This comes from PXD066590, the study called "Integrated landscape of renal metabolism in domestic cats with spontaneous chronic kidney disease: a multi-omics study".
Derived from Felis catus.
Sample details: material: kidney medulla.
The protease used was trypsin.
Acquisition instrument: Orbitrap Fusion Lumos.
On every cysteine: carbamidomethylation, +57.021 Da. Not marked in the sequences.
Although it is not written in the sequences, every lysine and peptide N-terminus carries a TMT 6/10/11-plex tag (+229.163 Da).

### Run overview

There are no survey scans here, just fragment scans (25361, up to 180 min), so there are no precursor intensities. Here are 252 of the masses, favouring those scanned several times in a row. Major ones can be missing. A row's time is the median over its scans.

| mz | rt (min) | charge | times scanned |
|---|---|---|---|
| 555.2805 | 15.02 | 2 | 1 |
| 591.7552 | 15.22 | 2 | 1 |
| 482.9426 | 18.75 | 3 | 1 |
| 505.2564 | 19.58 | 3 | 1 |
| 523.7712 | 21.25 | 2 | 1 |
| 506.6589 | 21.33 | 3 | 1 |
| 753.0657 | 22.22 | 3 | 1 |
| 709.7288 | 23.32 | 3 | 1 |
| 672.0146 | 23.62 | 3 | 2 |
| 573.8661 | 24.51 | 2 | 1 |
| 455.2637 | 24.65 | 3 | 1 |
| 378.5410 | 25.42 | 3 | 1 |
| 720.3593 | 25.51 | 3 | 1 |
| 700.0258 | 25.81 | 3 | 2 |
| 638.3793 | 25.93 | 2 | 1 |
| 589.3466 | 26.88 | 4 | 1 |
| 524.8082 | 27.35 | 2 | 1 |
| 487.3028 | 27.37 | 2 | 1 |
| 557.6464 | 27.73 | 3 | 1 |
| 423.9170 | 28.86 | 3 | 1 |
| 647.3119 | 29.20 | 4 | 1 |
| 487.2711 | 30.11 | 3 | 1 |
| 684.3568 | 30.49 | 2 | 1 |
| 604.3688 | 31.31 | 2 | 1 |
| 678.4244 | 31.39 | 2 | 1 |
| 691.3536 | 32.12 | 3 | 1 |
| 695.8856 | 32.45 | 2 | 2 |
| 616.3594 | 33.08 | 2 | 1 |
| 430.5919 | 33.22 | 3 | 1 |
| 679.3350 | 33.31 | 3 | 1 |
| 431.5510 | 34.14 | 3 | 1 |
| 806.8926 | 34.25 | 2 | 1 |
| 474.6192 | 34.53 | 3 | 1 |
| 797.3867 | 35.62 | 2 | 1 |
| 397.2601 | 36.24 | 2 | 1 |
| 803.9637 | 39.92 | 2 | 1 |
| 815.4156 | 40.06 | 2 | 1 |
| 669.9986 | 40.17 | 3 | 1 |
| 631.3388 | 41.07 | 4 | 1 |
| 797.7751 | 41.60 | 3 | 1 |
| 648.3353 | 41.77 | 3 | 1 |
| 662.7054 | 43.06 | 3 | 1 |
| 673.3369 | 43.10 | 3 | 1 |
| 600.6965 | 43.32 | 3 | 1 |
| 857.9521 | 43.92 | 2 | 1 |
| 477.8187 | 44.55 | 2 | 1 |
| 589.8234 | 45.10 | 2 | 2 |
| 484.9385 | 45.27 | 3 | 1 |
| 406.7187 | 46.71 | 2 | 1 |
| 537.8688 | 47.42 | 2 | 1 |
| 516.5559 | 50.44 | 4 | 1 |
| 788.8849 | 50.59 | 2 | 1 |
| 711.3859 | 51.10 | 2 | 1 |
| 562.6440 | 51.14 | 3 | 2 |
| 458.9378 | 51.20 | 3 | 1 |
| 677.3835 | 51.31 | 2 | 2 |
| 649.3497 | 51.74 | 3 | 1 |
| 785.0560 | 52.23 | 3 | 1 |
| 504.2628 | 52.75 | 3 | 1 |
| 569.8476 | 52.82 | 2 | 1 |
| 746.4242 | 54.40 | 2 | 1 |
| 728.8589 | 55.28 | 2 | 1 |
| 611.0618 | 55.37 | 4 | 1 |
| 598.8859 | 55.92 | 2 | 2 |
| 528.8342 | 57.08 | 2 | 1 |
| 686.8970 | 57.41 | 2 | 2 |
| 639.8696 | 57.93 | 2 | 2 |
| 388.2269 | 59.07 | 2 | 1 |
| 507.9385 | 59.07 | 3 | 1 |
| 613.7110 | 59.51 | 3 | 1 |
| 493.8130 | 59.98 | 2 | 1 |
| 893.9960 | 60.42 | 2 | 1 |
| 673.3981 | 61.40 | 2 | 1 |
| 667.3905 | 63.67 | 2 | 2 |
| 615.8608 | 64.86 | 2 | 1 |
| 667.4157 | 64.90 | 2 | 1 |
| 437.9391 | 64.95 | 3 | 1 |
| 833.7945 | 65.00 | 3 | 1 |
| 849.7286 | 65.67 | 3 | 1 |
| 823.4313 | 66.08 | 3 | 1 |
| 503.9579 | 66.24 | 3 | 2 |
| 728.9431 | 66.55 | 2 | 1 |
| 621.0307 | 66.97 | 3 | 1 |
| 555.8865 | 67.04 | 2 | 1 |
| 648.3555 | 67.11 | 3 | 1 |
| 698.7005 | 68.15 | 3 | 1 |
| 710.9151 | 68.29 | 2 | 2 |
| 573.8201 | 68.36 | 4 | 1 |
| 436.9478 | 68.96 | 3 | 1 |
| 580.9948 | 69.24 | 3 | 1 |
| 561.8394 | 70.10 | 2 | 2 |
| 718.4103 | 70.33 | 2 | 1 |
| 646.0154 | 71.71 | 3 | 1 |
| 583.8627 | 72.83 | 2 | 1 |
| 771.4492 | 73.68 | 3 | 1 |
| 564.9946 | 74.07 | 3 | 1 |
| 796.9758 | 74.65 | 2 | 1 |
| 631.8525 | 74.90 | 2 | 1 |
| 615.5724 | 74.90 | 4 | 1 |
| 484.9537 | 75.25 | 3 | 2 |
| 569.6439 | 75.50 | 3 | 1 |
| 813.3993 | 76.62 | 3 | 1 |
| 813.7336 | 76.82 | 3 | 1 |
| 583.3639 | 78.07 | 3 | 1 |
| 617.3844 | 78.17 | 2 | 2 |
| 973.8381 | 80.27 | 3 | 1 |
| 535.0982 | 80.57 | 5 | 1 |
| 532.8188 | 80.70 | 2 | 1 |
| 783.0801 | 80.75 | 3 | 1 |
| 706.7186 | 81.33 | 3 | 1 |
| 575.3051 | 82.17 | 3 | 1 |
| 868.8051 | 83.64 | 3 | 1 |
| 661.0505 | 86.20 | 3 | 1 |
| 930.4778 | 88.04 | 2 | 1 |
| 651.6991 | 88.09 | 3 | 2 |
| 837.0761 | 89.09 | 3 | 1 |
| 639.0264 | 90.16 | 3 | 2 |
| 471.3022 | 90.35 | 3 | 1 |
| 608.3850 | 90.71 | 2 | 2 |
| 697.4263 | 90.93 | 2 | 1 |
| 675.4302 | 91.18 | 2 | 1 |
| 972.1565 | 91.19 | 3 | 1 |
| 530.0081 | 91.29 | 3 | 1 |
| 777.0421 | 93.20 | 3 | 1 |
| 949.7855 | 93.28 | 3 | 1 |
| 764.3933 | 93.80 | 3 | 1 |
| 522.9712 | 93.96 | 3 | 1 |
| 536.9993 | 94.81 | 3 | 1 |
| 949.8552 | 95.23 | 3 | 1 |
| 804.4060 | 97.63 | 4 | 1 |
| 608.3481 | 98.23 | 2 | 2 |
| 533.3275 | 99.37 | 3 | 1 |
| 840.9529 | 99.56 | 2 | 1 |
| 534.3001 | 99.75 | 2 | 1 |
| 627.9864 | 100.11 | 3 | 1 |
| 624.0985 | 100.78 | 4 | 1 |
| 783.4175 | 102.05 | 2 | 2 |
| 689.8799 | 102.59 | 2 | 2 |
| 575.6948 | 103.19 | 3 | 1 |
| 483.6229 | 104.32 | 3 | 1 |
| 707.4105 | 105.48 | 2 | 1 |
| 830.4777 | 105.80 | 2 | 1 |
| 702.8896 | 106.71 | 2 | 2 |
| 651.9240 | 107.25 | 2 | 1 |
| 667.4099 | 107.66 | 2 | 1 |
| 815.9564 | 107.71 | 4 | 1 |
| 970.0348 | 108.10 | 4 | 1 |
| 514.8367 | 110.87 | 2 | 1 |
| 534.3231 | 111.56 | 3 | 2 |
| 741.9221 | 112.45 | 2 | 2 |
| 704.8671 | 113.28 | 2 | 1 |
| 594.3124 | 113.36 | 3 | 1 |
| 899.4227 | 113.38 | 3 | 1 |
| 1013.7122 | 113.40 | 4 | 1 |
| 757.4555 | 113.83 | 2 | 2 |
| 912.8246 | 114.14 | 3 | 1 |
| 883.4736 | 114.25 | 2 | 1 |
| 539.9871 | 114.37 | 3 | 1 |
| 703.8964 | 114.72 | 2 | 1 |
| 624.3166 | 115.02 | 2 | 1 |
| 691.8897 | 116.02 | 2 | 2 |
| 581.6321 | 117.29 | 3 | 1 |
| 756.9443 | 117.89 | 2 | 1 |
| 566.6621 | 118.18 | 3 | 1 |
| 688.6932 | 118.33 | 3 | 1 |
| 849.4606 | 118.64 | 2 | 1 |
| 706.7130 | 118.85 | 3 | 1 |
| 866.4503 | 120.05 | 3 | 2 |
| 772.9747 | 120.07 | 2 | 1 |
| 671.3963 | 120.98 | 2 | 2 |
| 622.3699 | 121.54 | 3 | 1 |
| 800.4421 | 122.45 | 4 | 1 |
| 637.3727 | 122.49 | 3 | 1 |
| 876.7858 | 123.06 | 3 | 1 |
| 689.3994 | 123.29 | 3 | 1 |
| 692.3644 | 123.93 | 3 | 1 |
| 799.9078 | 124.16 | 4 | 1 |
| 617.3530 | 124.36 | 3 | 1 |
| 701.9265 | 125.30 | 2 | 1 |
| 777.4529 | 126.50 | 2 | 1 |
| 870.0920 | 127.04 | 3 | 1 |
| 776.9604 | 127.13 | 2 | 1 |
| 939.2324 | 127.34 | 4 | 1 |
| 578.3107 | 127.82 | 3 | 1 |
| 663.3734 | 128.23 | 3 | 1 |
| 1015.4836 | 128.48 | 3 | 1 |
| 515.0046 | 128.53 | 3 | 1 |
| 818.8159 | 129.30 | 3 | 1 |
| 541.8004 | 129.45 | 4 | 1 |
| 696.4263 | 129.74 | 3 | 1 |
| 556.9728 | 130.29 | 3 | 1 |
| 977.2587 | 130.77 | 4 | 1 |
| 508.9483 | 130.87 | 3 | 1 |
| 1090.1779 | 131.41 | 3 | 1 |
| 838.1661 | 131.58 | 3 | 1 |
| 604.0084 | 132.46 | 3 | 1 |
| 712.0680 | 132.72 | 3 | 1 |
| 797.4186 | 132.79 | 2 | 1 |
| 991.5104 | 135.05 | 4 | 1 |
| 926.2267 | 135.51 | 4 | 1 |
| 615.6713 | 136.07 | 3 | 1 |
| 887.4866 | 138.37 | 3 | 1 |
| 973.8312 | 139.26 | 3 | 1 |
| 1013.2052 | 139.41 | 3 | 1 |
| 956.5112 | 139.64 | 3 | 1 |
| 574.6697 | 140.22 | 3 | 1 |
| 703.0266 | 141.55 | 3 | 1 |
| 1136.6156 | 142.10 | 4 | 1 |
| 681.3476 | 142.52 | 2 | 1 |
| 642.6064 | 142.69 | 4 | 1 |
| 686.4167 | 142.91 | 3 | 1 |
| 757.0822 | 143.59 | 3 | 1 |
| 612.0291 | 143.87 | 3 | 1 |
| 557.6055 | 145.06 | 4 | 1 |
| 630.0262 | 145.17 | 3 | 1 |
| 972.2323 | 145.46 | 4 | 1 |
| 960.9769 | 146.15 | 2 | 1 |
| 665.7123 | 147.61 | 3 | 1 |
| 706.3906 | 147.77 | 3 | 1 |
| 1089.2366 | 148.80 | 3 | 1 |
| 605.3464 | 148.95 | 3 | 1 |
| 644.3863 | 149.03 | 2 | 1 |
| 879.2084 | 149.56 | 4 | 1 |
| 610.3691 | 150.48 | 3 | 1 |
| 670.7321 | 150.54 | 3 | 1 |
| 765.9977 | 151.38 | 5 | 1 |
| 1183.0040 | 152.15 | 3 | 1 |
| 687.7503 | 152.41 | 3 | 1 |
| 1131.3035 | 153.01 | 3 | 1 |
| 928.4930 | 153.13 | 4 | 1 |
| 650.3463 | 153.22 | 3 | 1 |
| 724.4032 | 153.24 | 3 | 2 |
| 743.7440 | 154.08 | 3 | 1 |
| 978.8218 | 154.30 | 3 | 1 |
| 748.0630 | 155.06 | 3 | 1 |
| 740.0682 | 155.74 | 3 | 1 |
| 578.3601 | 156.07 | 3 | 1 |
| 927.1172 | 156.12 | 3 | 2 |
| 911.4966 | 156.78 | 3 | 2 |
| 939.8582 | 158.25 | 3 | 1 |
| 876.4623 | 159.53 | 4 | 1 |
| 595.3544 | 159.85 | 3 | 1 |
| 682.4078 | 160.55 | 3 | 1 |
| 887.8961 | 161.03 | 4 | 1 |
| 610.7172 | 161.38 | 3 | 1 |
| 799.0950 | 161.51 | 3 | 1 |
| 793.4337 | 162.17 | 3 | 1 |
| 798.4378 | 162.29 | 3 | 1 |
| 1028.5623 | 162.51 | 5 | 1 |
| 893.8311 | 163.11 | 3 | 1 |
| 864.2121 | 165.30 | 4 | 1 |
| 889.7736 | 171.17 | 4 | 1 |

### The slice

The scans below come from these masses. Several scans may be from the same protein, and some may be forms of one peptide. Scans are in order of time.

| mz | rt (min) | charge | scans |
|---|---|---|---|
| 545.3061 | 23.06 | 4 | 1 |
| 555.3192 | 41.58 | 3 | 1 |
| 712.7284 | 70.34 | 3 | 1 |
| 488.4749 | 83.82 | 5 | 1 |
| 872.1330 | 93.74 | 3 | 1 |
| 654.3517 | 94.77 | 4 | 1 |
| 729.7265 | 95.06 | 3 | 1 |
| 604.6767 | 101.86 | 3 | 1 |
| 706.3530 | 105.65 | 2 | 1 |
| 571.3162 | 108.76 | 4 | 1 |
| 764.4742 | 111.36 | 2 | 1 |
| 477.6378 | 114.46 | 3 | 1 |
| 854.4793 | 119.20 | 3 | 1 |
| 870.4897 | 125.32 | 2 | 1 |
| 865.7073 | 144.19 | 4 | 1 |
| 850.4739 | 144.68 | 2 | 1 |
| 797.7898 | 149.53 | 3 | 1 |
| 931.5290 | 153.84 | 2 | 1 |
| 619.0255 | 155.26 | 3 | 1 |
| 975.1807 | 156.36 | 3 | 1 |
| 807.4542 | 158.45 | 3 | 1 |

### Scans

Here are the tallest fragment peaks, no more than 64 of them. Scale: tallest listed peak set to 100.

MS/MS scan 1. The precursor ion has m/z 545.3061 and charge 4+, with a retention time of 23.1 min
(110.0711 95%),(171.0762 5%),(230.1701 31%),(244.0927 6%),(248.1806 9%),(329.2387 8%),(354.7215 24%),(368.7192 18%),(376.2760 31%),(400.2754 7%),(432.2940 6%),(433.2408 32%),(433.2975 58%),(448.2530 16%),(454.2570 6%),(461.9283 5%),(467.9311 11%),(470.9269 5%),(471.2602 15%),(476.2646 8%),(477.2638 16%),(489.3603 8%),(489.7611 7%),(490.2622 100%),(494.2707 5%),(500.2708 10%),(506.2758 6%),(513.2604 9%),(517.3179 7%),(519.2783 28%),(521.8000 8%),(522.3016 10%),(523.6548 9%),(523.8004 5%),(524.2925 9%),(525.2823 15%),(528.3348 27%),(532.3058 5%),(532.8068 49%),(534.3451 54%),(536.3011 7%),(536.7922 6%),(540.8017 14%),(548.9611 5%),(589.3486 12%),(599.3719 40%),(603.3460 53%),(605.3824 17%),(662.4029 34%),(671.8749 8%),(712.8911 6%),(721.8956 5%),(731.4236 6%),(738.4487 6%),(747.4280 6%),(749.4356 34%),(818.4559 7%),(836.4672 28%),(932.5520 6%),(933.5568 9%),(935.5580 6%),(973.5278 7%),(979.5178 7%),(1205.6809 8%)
What it could be:
* VAQAHENIIHSSGATGK | 99%
Identified fragments: imm(H) (110.0711), whole tag (230.1701), internal EN (244.0927), b1 (329.2387), b5 2+ (368.7192), y1 (376.2760), b2 (400.2754), b6 2+ (433.2408), y2 (433.2975), b10 3+ (448.2530), b11 3+ (477.2638), b7 2+ (490.2622), b12 3+ (506.2758), y3-NH3 (517.3179), b13 3+ (525.2823), b3 (528.3348), y3 (534.3451), precursor-H2O 4+ (540.8017), b14 3+ (548.9611), b4 (599.3719), b9 2+ (603.3460), y4 (605.3824), y5 (662.4029), b10 2+ (671.8749), y12-H2O 2+ (712.8911), y12 2+ (721.8956), y6-H2O (731.4236), y6 (749.4356), y7-H2O (818.4559), y7 (836.4672), y8 (973.5278), b7 (979.5178), b9 (1205.6809)

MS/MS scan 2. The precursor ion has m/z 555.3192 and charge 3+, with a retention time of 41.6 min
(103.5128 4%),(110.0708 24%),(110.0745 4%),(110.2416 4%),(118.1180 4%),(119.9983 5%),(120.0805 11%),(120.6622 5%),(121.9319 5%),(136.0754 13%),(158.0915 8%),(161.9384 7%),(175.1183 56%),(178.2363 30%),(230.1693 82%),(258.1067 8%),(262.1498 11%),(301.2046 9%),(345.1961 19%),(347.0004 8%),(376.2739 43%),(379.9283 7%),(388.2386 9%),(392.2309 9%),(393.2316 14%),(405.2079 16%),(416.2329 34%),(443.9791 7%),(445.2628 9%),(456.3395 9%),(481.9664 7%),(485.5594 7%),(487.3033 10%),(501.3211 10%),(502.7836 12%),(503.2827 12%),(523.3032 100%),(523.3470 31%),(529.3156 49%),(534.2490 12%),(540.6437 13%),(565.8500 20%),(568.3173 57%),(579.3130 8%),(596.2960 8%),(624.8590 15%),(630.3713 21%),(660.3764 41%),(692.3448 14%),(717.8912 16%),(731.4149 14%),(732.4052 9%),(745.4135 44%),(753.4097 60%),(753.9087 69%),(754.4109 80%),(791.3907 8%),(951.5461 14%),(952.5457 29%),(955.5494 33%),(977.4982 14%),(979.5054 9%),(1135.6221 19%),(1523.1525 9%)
What it could be:
* DAIPFKETER | 99%
Identified fragments: imm(F) (120.0805), y1-NH3 (158.0915), y1 (175.1183), whole tag (230.1693), b1 (345.1961), a2 (388.2386), y3 (405.2079), b2 (416.2329), a3 (501.3211), b3 (529.3156), y4 (534.2490), b6 2+ (565.8500), y7 2+ (568.3173), y8 2+ (624.8590), b7 2+ (630.3713), y9 2+ (660.3764), b9 2+ (745.4135), y7 (1135.6221)

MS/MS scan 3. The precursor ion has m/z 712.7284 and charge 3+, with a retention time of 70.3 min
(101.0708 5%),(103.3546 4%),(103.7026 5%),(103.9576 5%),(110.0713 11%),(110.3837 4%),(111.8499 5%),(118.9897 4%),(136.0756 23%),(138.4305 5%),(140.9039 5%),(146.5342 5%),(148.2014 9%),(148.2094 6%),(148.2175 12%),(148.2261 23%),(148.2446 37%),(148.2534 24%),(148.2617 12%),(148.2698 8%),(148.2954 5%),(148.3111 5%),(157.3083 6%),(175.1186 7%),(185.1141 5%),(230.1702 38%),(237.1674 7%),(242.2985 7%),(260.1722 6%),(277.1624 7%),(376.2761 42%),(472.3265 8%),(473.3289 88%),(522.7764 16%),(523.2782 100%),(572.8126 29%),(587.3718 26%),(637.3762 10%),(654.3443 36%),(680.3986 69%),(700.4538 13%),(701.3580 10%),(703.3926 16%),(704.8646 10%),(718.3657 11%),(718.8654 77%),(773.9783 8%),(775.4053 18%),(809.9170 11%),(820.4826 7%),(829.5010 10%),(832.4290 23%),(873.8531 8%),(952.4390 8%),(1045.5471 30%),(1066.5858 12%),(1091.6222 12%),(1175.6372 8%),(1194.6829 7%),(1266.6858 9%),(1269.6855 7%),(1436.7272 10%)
What it could be:
* DRTQSLDVYELNPK | 99%
Identified fragments: imm(Q) (101.0708), imm(Y) (136.0756), whole tag (230.1702), y2 2+ (237.1674), y1 (376.2761), y2 (473.3289), b7 2+ (523.2782), b8 2+ (572.8126), y3 (587.3718), b9 2+ (654.3443), y4 (700.4538), b10 2+ (718.8654), b11 2+ (775.4053), y5 (829.5010), b12 2+ (832.4290), b7 (1045.5471), y7 (1091.6222), b10 (1436.7272)

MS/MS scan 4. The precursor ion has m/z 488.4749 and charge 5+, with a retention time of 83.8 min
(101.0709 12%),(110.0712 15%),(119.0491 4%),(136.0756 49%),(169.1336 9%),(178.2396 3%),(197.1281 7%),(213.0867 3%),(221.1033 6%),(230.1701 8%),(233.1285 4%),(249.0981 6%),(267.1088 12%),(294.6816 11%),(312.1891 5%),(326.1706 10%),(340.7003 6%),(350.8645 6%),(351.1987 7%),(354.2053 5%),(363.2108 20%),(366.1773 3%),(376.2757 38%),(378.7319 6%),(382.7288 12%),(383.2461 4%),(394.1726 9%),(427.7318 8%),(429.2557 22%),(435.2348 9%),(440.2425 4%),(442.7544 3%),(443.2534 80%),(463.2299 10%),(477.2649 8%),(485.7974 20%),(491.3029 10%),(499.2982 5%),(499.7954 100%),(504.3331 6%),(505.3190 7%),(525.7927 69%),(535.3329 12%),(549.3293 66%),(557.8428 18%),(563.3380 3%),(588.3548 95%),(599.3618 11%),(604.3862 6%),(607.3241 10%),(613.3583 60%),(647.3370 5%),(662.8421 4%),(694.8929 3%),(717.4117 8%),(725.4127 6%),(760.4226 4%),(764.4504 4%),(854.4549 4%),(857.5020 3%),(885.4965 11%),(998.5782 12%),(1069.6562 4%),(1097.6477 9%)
What it could be:
* RELQELVQYPVEHPDK | 99%
Identified fragments: imm(Q) (101.0709), imm(H) (110.0712), imm(Y) (136.0756), internal PV-CO (169.1336), internal PV (197.1281), internal PD (213.0867), whole tag (230.1701), internal EH-H2O (249.0981), internal EH (267.1088), y3 2+ (294.6816), internal PVE (326.1706), y7 3+ (350.8645), y7 3+ iso1 (351.1987), y4-H2O 2+ (354.2053), y4 2+ (363.2108), internal VEH (366.1773), y1 (376.2757), b4 2+ (378.7319), y5 2+ (427.7318), b5 2+ (443.2534), internal PVEH (463.2299), y6 2+ (477.2649), y2 (491.3029), b6 2+ (499.7954), y7 2+ (525.7927), b7 2+ (549.3293), y3 (588.3548), y8 2+ (607.3241), b8 2+ (613.3583), y9-NH3 2+ (662.8421), b9 2+ (694.8929), y4 (725.4127), y5 (854.4549), a5 (857.5020), b5 (885.4965), b6 (998.5782), a7 (1069.6562), b7 (1097.6477)

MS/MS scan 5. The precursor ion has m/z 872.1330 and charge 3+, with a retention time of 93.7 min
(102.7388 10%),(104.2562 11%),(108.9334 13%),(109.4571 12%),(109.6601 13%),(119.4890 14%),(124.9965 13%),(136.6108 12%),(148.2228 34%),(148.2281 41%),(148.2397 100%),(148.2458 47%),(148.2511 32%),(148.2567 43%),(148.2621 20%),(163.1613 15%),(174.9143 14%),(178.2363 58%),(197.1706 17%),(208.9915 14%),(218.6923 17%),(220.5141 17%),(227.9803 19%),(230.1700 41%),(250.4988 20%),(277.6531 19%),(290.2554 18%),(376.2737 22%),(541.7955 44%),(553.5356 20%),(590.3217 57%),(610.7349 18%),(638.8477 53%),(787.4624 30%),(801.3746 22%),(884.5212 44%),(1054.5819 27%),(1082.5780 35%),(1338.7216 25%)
What it could be:
* GGRPNEIEPPPPEMPPWQK | 90%
Identified fragments: whole tag (230.1700), y1 (376.2737), b8 2+ (541.7955), b9 2+ (590.3217), b10 2+ (638.8477), y4 (787.4624), y5 (884.5212), a8 (1054.5819), b8 (1082.5780), y9 (1338.7216)

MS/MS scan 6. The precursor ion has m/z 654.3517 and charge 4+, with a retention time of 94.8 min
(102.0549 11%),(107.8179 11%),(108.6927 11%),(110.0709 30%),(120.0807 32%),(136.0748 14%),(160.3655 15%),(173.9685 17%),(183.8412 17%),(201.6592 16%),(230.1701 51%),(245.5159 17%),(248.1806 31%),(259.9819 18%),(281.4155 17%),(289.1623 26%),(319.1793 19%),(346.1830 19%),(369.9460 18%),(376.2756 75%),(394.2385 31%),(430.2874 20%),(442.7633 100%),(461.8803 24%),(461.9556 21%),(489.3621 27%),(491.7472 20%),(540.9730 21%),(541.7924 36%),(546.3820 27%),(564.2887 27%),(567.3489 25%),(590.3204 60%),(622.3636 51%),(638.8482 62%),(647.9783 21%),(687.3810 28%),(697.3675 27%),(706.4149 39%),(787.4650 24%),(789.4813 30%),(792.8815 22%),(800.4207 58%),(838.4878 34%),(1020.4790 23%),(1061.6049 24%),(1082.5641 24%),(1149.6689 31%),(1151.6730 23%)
Same neutral mass as scan 5, in a different charge state. Shared peaks include that scan's b8, b8 2+, b9 2+, b10 2+, y1 and y4.
What it could be:
* GGRPNEIEPPPPEMPPWQK | 90%
Identified fragments: imm(E) (102.0549), whole tag (230.1701), y1 (376.2756), y4 2+ (394.2385), y5 2+ (442.7633), b8 2+ (541.7924), y7-NH3 2+ (564.2887), b9 2+ (590.3204), b10 2+ (638.8482), b11 2+ (687.3810), y4 (787.4650), b13 2+ (800.4207), b8 (1082.5641)

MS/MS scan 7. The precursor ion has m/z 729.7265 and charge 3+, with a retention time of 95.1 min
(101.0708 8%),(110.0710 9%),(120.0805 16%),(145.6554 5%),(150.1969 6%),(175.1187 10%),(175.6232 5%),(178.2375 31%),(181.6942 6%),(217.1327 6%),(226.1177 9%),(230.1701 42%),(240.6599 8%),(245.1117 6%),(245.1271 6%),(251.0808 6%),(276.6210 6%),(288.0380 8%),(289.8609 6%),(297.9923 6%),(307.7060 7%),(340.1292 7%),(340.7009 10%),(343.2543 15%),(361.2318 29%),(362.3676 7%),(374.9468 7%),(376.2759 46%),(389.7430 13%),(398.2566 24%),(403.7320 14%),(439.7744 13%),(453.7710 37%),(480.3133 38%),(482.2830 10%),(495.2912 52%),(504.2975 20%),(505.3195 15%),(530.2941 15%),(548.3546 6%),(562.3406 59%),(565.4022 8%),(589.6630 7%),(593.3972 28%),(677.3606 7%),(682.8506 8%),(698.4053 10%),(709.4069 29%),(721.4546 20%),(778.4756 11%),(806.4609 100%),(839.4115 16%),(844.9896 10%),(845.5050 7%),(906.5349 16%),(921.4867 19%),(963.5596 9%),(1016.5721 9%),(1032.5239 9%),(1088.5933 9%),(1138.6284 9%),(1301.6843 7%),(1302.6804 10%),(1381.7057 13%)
What it could be:
* LHLQGQTMQDPFGEK | 99%
Identified fragments: imm(Q) (101.0708), imm(H) (110.0710), imm(F) (120.0805), internal PF-CO (217.1327), whole tag (230.1701), b2 2+ (240.6599), internal PF (245.1271), b1 (343.2543), b4 2+ (361.2318), y1 (376.2759), b5 2+ (389.7430), y5 2+ (403.7320), b6 2+ (453.7710), b2 (480.3133), b7-H2O 2+ (495.2912), b7 2+ (504.2975), y2 (505.3195), y3 (562.3406), a3 (565.4022), b3 (593.3972), b10-NH3 2+ (682.8506), y4 (709.4069), b4 (721.4546), b5 (778.4756), y5 (806.4609), b6 (906.5349), y6 (921.4867), y7-NH3 (1032.5239), b8 (1138.6284), b10 (1381.7057)

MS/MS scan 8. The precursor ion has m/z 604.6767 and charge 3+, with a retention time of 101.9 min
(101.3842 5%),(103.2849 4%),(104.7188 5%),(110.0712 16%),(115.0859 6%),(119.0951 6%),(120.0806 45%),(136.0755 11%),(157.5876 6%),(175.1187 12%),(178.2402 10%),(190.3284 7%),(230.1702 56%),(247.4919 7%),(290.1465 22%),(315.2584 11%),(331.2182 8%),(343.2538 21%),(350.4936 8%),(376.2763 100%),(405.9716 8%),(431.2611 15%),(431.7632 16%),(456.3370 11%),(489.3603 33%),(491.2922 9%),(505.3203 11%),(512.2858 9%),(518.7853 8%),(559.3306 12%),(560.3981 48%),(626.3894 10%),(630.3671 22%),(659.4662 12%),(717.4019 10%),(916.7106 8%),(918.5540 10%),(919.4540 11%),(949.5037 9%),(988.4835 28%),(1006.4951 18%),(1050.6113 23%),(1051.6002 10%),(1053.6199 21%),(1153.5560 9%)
What it could be:
* VTEASSDSFVAIK | 98%
Identified fragments: imm(F) (120.0806), whole tag (230.1702), y1 (376.2763), y2 (489.3603), b3 (559.3306), y3 (560.3981), b4 (630.3671), y4 (659.4662), b5 (717.4019), b7 (919.4540), b8-H2O (988.4835), b8 (1006.4951), b9 (1153.5560)

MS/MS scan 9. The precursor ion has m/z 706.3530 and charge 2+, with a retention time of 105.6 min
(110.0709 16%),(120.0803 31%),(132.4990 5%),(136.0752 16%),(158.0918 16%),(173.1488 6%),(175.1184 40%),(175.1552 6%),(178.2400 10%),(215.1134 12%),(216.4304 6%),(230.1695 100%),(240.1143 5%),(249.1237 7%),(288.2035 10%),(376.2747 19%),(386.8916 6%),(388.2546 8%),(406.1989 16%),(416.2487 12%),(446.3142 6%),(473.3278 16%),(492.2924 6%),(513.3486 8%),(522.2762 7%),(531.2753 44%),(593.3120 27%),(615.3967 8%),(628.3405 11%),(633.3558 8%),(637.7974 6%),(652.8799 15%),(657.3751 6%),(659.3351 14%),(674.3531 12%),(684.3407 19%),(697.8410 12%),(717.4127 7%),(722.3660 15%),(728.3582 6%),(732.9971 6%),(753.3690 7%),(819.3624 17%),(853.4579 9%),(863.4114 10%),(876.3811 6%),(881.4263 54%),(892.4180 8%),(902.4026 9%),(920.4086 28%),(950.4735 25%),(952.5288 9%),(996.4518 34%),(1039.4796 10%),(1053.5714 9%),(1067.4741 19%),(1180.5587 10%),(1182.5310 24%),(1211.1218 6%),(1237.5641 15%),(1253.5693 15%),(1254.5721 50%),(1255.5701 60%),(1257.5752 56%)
What it could be:
* WDQCTFLGR | 99%
Identified fragments: imm(F) (120.0803), y1-NH3 (158.0918), y1 (175.1184), y2-NH3 (215.1134), whole tag (230.1695), a1 (388.2546), b1 (416.2487), y4 (492.2924), b2 (531.2753), b3 (659.3351), precursor-NH3 2+ (697.8410), y6 (753.3690), b4 (819.3624), y7-H2O (863.4114), y7 (881.4263), a5 (892.4180), b5-H2O (902.4026), b5 (920.4086), y8 (996.4518), a6 (1039.4796), b6 (1067.4741), b7 (1180.5587)

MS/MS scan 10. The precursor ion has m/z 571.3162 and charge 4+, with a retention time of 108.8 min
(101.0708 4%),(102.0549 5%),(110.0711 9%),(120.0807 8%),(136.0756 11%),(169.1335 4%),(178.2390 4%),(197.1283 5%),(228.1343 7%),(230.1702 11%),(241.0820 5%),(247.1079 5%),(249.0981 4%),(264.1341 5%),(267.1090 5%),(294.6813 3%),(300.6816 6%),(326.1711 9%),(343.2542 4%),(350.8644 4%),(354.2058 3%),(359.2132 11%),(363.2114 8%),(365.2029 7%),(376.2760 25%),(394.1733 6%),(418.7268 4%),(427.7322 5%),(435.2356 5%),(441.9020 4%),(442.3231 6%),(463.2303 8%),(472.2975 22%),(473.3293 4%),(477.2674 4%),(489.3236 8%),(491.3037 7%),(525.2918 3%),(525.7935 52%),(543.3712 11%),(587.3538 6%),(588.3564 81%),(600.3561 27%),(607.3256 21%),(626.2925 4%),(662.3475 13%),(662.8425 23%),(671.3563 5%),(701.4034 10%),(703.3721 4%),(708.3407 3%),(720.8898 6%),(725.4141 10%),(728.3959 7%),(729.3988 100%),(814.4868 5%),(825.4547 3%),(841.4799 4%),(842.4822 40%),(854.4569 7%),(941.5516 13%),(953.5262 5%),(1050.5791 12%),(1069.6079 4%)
Compared with scan 4, this peptide measures about 156.10 Da lighter. Recurring here: that scan's y4, y4 2+, y5, y5 2+, y6 2+, y7 2+, y7 3+ and y8 2+. Moved by the same mass: scan 4's b5 to 729.3988 (b4 here), b6 to 842.4822 (b5 here), b7 to 941.5516 (b6 here).
What it could be:
* ELQELVQYPVEHPDK | 99%
Identified fragments: imm(Q) (101.0708), imm(E) (102.0549), imm(H) (110.0711), imm(Y) (136.0756), internal PV-CO (169.1335), internal PV (197.1283), internal VQ (228.1343), whole tag (230.1702), internal EH-H2O (249.0981), internal EH (267.1090), y3 2+ (294.6813), internal PVE (326.1711), y7 3+ (350.8644), y4-H2O 2+ (354.2058), b1 (359.2132), y4 2+ (363.2114), y1 (376.2760), y5-H2O 2+ (418.7268), y5 2+ (427.7322), internal PVEH (463.2303), b2 (472.2975), y6 2+ (477.2674), y2 (491.3037), y7 2+ (525.7935), y3 (588.3564), b3 (600.3561), y8 2+ (607.3256), y9-H2O 2+ (662.3475), y9-NH3 2+ (662.8425), y9 2+ (671.3563), a4 (701.4034), y10 2+ (720.8898), y4 (725.4141), b4 (729.3988), a5 (814.4868), b5-NH3 (825.4547), b5 (842.4822), y5 (854.4569), b6 (941.5516), y6 (953.5262), y7 (1050.5791), b7 (1069.6079)

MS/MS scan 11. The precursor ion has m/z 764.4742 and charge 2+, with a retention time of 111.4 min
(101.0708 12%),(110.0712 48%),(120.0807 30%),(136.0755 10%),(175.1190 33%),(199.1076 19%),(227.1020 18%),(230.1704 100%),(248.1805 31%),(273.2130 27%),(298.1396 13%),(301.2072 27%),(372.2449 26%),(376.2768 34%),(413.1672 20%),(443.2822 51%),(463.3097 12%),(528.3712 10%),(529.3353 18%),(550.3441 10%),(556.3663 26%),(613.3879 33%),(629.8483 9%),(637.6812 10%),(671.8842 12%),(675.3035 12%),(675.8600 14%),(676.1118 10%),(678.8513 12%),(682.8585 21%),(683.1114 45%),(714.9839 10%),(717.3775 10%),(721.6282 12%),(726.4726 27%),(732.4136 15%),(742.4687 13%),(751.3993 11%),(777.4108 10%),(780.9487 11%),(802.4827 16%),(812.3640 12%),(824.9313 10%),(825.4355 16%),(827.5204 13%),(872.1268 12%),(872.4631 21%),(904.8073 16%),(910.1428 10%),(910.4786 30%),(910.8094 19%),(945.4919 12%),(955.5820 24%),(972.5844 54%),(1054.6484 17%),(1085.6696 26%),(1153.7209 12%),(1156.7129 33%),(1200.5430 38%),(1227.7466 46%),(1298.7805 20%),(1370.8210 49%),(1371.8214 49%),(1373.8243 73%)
What it could be:
* AAAIGITQVVISR | 99%
Identified fragments: imm(Q) (101.0708), y1 (175.1190), whole tag (230.1704), a1 (273.2130), b1 (301.2072), b2 (372.2449), b3 (443.2822), a4 (528.3712), b4 (556.3663), b5 (613.3879), b6 (726.4726), y7 (802.4827), b7 (827.5204), b8 (955.5820), y9 (972.5844), b9 (1054.6484), y10 (1085.6696), b10 (1153.7209), y11 (1156.7129), y12 (1227.7466)

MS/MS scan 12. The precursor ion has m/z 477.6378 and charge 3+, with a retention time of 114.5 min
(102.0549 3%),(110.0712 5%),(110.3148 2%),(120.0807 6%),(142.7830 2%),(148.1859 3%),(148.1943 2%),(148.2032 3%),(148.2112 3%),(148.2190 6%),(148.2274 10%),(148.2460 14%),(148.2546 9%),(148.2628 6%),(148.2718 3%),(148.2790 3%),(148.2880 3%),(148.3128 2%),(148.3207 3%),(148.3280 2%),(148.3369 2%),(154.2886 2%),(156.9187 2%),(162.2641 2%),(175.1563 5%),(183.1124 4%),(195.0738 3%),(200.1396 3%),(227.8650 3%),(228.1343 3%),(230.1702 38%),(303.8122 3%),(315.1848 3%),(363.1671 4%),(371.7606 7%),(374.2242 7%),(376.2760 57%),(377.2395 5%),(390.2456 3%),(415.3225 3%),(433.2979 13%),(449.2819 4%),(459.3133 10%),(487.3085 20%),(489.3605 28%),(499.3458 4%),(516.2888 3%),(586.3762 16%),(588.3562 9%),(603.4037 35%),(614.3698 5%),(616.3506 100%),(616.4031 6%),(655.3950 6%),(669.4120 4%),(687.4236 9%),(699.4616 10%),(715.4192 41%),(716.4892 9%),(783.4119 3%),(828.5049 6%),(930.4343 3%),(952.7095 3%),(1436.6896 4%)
What it could be:
* GSLEVLNLK | 99%
Identified fragments: imm(E) (102.0549), internal LN-CO (200.1396), internal LN (228.1343), whole tag (230.1702), b2 (374.2242), y1 (376.2760), a3 (459.3133), b3 (487.3085), y2 (489.3605), y3-NH3 (586.3762), a4 (588.3562), y3 (603.4037), b4 (616.3506), a5 (687.4236), y4-NH3 (699.4616), b5 (715.4192), y4 (716.4892), b6 (828.5049)

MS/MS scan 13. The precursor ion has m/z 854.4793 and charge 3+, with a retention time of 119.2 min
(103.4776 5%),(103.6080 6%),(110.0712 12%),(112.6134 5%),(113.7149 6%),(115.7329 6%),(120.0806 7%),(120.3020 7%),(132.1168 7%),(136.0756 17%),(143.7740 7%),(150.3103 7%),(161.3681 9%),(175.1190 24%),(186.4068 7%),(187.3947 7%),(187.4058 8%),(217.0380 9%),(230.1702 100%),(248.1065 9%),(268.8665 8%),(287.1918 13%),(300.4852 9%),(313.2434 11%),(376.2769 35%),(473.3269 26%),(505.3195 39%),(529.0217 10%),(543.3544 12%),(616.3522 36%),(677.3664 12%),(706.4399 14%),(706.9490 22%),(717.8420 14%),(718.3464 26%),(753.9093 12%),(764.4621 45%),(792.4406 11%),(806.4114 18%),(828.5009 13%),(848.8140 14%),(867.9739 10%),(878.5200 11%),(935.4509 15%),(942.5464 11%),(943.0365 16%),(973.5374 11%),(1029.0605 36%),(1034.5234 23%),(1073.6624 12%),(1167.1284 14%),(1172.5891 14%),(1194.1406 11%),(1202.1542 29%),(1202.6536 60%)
Against scan 12, this peptide measures about 1130.52 Da heavier. Shared peaks include that scan's b4, b6 and y1.
What it could be:
* GSLEVLNLKDVEEGDEK | 99%
Identified fragments: whole tag (230.1702), b1 (287.1918), y1 (376.2769), y2 (505.3195), b4 (616.3522), y4 (677.3664), b9 2+ (706.9490), y9 2+ (753.9093), b10 2+ (764.4621), y5 (806.4114), b6 (828.5009), precursor-NH3 3+ (848.8140), b12 2+ (878.5200), y6 (935.4509), b7 (942.5464), b13 2+ (943.0365), y13 2+ (973.5374), b15 2+ (1029.0605), y7 (1034.5234)

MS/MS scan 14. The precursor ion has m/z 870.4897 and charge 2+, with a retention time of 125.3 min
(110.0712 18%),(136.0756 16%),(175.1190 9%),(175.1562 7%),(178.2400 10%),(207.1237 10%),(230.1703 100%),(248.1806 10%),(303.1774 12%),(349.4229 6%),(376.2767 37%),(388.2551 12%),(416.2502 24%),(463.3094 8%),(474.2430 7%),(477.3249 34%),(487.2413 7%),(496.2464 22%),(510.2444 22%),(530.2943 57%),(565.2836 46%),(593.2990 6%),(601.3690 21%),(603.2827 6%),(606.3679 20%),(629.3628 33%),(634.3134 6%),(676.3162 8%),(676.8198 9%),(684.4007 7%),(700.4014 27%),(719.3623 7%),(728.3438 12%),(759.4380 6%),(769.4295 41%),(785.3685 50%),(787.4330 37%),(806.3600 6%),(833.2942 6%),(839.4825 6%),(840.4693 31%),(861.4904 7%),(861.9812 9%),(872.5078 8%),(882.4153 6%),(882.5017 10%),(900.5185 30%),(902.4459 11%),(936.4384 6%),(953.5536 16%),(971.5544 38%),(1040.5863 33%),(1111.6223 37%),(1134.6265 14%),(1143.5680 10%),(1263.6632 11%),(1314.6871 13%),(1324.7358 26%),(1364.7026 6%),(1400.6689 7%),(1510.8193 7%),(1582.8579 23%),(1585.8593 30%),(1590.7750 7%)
What it could be:
* WNVASLAYETK | 99%
Identified fragments: imm(Y) (136.0756), whole tag (230.1703), y1 (376.2767), a1 (388.2551), b1 (416.2502), y2 (477.3249), b2 (530.2943), a3 (601.3690), y3 (606.3679), b3 (629.3628), b4 (700.4014), a5 (759.4380), y4 (769.4295), b5 (787.4330), y5 (840.4693), precursor-H2O 2+ (861.4904), precursor-NH3 2+ (861.9812), b6-H2O (882.5017), b6 (900.5185), y6 (953.5536), b7 (971.5544), y7 (1040.5863), y8 (1111.6223), b8 (1134.6265), b9 (1263.6632), y10 (1324.7358), b10 (1364.7026)

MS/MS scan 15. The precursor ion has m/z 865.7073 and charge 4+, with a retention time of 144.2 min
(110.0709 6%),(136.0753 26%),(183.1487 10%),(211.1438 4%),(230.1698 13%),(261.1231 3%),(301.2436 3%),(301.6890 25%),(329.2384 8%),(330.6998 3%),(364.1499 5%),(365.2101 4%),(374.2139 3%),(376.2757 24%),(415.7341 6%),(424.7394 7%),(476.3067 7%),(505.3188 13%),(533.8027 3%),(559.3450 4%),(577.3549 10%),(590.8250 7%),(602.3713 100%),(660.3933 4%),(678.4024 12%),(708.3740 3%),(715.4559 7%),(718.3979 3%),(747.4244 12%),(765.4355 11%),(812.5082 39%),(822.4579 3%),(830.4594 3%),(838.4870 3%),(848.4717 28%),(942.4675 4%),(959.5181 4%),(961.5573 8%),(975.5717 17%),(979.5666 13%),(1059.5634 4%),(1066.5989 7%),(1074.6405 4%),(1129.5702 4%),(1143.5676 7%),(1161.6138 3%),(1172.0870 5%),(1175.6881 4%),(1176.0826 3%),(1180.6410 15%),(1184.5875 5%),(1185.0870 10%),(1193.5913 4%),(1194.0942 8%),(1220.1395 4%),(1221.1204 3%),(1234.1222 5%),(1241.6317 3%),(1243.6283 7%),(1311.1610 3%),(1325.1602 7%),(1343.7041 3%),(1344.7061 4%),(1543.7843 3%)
What it could be:
* VFTTSTISGGYAEYALAADHTVYPLPEK | 99%
Identified fragments: imm(H) (110.0709), imm(Y) (136.0753), internal PL-CO (183.1487), internal PL (211.1438), whole tag (230.1698), internal YP (261.1231), a1 (301.2436), y3 2+ (301.6890), b1 (329.2384), internal YAE (364.1499), y1 (376.2757), b2 (476.3067), y2 (505.3188), b3-H2O (559.3450), b3 (577.3549), y3 (602.3713), b4-H2O (660.3933), b4 (678.4024), y4 (715.4559), b5-H2O (747.4244), b5 (765.4355), y5 (812.5082), b6-H2O (848.4717), b7-H2O (961.5573), y6 (975.5717), b7 (979.5666), b8 (1066.5989), y7 (1074.6405), y8 (1175.6881), b10 (1180.6410), b21-H2O 2+ (1184.5875), b21-H2O 2+ iso1 (1185.0870), b21 2+ (1193.5913), b21 2+ iso1 (1194.0942), b22-H2O 2+ (1234.1222), b11 (1343.7041), b11 iso1 (1344.7061), b13 (1543.7843)

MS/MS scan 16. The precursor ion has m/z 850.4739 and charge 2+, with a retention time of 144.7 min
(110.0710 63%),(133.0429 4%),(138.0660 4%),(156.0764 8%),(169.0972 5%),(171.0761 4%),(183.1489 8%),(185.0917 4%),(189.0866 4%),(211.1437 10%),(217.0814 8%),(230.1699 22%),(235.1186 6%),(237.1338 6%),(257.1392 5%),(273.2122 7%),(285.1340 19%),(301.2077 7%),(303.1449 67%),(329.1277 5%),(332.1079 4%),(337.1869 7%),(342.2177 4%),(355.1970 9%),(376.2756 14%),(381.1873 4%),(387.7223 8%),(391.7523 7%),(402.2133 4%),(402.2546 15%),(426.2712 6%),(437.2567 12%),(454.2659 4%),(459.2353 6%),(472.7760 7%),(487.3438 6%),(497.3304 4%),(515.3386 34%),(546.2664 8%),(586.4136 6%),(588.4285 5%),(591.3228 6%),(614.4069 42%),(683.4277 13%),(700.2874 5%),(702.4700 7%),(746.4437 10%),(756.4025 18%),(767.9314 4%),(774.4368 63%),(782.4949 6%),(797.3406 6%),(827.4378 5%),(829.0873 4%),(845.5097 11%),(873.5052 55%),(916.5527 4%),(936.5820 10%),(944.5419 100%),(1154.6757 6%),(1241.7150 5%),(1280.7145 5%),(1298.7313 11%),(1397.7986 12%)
What it could be:
* ATLVCVAPLSGVHF | 99%
Identified fragments: imm(H) (110.0710), imm(C(cam)) (133.0429), internal AP (169.0972), internal PL-CO (183.1489), internal PL (211.1437), whole tag (230.1699), internal VH (237.1338), a1 (273.2122), y2-H2O (285.1340), b1 (301.2077), y2 (303.1449), internal PLSG (355.1970), internal SGVH (381.1873), y3 (402.2133), b2 (402.2546), internal PLSGV (454.2659), y4 (459.2353), a3 (487.3438), b3-H2O (497.3304), b3 (515.3386), y5 (546.2664), a4 (586.4136), internal PLSGVH (591.3228), b4 (614.4069), a5 (746.4437), y7 (756.4025), b13 2+ (767.9314), b5 (774.4368), y8 (827.4378), a6 (845.5097), b6 (873.5052), a7 (916.5527), b7 (944.5419), b9 (1154.6757), b10 (1241.7150), b11-H2O (1280.7145), b11 (1298.7313), b12 (1397.7986)

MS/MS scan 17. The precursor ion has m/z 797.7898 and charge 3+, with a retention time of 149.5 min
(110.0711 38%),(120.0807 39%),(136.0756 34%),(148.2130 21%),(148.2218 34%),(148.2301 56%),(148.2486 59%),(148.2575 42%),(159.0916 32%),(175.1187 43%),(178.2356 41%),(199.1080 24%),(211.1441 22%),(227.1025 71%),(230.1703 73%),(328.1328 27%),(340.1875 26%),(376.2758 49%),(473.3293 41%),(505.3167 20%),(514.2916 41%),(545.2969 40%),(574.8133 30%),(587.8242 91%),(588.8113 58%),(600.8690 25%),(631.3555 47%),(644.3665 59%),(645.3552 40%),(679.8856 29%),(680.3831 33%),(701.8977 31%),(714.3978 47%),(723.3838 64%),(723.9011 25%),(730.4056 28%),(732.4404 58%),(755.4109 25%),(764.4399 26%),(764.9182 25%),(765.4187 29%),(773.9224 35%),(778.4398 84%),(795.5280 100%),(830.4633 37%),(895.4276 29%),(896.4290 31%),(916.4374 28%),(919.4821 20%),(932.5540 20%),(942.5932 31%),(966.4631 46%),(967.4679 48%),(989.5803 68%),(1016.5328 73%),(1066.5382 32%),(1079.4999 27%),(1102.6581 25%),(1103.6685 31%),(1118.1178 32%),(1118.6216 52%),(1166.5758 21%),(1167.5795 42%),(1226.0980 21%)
What it could be:
* DEKEESILGSIPLLSFR | 99%
Identified fragments: imm(F) (120.0807), y1 (175.1187), whole tag (230.1703), b5 2+ (545.2969), b6 2+ (588.8113), b7 2+ (645.3552), b8 2+ (701.8977), b9 2+ (730.4056), y6 (732.4404), b10-H2O 2+ (764.9182), b10-NH3 2+ (765.4187), b10 2+ (773.9224), b11 2+ (830.4633), y8 (932.5540), y9 (989.5803), y10 (1102.6581), y10 iso1 (1103.6685)

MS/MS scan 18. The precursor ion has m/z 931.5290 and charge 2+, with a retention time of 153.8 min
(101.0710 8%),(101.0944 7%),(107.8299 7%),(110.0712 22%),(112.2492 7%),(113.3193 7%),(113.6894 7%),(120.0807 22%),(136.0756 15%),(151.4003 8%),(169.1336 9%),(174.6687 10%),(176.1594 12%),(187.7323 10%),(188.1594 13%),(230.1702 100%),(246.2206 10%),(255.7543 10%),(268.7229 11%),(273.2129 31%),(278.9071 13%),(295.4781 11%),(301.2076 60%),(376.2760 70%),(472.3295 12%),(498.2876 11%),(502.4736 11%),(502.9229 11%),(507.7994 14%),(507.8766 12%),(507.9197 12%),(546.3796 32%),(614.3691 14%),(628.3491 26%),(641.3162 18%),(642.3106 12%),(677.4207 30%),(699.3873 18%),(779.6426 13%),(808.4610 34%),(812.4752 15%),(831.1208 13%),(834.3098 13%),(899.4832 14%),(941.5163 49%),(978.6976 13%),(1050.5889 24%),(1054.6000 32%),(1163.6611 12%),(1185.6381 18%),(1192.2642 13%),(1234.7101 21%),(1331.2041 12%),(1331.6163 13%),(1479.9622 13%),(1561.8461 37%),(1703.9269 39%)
What it could be:
* APTEALEIMMGLK | 99%
Identified fragments: whole tag (230.1702), a1 (273.2129), b1 (301.2076), y1 (376.2760), y2-NH3 (472.3295), y3 (546.3796), b4 (628.3491), internal PTEALE (641.3162), y4 (677.4207), b5 (699.3873), y5 (808.4610), b6 (812.4752), b7 (941.5163), y7 (1050.5889), b8 (1054.6000), b9 (1185.6381), y9 (1234.7101), y12 (1561.8461)

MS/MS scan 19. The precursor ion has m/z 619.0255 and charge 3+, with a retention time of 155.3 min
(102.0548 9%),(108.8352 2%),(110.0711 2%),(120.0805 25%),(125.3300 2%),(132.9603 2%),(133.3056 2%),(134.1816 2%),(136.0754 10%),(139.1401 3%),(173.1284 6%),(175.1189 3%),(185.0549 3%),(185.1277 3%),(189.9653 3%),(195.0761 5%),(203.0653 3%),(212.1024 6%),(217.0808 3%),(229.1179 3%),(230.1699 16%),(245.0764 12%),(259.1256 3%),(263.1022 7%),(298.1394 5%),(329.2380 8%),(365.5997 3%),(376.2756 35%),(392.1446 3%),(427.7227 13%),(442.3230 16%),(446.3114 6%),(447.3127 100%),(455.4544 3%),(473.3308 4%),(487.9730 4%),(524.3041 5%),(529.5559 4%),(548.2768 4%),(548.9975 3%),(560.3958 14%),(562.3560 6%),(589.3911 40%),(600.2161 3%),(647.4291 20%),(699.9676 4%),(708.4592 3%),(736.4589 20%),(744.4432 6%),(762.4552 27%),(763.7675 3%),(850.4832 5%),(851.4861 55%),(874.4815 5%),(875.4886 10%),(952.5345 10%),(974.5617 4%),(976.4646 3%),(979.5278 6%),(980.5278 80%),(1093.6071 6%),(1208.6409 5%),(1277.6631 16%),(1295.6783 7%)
What it could be:
* VLFFDELDSIAK | 99%
Identified fragments: imm(E) (102.0548), imm(F) (120.0805), internal DS-H2O (185.0549), internal IA (185.1277), internal DS (203.0653), internal DE-CO (217.0808), internal LD (229.1179), whole tag (230.1699), internal DE (245.0764), internal FD (263.1022), b1 (329.2380), y1 (376.2756), internal FDE (392.1446), b2 (442.3230), y2 (447.3127), y3 (560.3958), b3 (589.3911), y4 (647.4291), a4 (708.4592), b4 (736.4589), y5-H2O (744.4432), y5 (762.4552), b5 (851.4861), a6 (952.5345), b6 (980.5278), b7 (1093.6071), b8 (1208.6409), b9-H2O (1277.6631), b9 (1295.6783)

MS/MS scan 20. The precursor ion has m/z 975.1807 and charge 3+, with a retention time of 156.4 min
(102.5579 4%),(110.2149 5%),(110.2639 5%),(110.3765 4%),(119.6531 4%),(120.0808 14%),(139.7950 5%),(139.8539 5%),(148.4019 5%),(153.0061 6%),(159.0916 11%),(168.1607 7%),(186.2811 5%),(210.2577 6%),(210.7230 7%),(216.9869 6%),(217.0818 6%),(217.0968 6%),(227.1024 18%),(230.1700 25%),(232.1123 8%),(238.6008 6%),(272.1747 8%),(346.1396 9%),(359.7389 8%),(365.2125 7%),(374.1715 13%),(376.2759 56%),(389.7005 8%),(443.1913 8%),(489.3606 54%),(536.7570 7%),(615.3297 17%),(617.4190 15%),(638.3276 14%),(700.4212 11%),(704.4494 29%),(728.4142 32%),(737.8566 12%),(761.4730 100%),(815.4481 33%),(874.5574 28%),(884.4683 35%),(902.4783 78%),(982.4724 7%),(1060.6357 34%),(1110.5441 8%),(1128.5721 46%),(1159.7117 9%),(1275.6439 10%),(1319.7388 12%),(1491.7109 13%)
What it could be:
* AAEGGLSSPEFSELCVWLGSQIK | 99%
Identified fragments: imm(F) (120.0808), imm(W) (159.0916), internal SE (217.0818), internal PE (227.1024), whole tag (230.1700), internal PEF (374.1715), y1 (376.2759), y2 (489.3606), b5 (615.3297), y3 (617.4190), a6 (700.4212), y4 (704.4494), b6 (728.4142), y5 (761.4730), b7 (815.4481), y6 (874.5574), b8-H2O (884.4683), b8 (902.4783), y7 (1060.6357), b10 (1128.5721), y8 (1159.7117), b11 (1275.6439), y9 (1319.7388), b13 (1491.7109)

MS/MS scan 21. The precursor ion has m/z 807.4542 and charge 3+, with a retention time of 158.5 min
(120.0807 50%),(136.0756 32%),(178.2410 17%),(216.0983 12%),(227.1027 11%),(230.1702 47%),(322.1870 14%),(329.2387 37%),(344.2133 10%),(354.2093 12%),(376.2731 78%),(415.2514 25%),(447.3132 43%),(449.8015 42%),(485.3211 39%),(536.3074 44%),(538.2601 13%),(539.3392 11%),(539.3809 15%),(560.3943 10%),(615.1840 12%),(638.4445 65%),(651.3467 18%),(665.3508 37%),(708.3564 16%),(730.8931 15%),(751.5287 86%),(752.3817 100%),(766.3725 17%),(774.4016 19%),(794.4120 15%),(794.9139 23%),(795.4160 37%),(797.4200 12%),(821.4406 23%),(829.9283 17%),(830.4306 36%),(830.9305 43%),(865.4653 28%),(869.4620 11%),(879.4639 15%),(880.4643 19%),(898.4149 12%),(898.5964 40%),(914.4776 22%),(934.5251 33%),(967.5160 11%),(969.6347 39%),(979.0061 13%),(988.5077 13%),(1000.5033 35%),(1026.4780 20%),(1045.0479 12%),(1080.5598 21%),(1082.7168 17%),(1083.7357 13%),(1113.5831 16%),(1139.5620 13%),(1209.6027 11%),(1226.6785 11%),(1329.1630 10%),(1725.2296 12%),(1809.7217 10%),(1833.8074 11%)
What it could be:
* VPIVLFALEENTISECK | 99%
Identified fragments: imm(F) (120.0807), internal NT (216.0983), whole tag (230.1702), b1 (329.2387), y1 (376.2731), y2 (536.3074), b3 (539.3809), b4 (638.4445), y3 (665.3508), b5 (751.5287), y4 (752.3817), y5 (865.4653), b6 (898.5964), b7 (969.6347), y7 (1080.5598), b8 (1082.7168), y8 (1209.6027)

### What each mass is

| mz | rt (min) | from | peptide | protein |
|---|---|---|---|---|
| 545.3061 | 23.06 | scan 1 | VAQAHENIIHSSGATGK | CRYZ |
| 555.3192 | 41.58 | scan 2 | DAIPFKETER | MAP4 |
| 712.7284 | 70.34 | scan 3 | DRTQSLDVYELNPK | ASAH1 |
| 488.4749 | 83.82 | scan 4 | RELQELVQYPVEHPDK | VCP |
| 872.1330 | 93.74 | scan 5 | GGRPNEIEPPPPEMPPWQK | FAM98B |
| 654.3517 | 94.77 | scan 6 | GGRPNEIEPPPPEMPPWQK | FAM98B |
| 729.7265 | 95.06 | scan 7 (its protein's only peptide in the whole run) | LHLQGQTMQDPFGEK | UBE2Z (rests on one peptide) |
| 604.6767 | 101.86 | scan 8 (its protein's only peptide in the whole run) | VTEASSDSFVAIK | UBXN4 (rests on one peptide) |
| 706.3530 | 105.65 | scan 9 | WDQCTFLGR | WBP1L |
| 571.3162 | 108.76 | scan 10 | ELQELVQYPVEHPDK | VCP |
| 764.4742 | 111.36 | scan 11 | AAAIGITQVVISR | WBP1L |
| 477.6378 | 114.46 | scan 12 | GSLEVLNLK | SBDS |
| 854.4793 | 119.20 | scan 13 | GSLEVLNLKDVEEGDEK | SBDS |
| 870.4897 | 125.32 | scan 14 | WNVASLAYETK | Complement component C9 (A0ABI8A5A3) |
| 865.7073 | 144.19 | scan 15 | VFTTSTISGGYAEYALAADHTVYPLPEK | CRYZ |
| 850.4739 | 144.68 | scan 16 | ATLVCVAPLSGVHF | A1BG |
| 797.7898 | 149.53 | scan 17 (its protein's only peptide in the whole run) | DEKEESILGSIPLLSFR | PLEKHA6 (rests on one peptide) |
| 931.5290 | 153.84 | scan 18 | APTEALEIMMGLK | MAP4 |
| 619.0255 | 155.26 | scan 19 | VLFFDELDSIAK | VCP |
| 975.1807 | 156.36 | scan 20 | AAEGGLSSPEFSELCVWLGSQIK | FAM98B |
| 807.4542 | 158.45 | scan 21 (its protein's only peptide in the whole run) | VPIVLFALEENTISECK | IFI44 (rests on one peptide) |

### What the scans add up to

- Scans 1 and 15: 2 peptides of Enoyl reductase (ER) domain-containing protein (CRYZ, A0ABI7XTE9). These scans cover residues 114-141 and 329-345 of its 351 residues.
- Scans 2 and 18: 2 peptides of Microtubule-associated protein (MAP4, A0ABI8AQL9). These scans cover residues 237-249 and 350-359 of its 1134 residues.
- Scans 4, 10 and 19: 3 peptides of Transitional endoplasmic reticulum ATPase (VCP, A0ABI7XMA1). These scans cover residues 487-502 and 566-577 of its 747 residues.
- Scans 5, 6 and 20: 2 peptides of Family with sequence similarity 98 member B (FAM98B, A0ABI7YT72). These scans cover residues 38-60 and 309-327 of its 433 residues.
- Scans 9 and 11: 2 peptides of Sidoreflexin (WBP1L, A0ABI7XDH8). These scans cover residues 30-38 and 235-247 of its 366 residues.
- Scans 12 and 13: 2 peptides of Ribosome maturation protein SBDS (SBDS, A0ABI7XM75). These scans cover residues 232-248 of its 250 residues.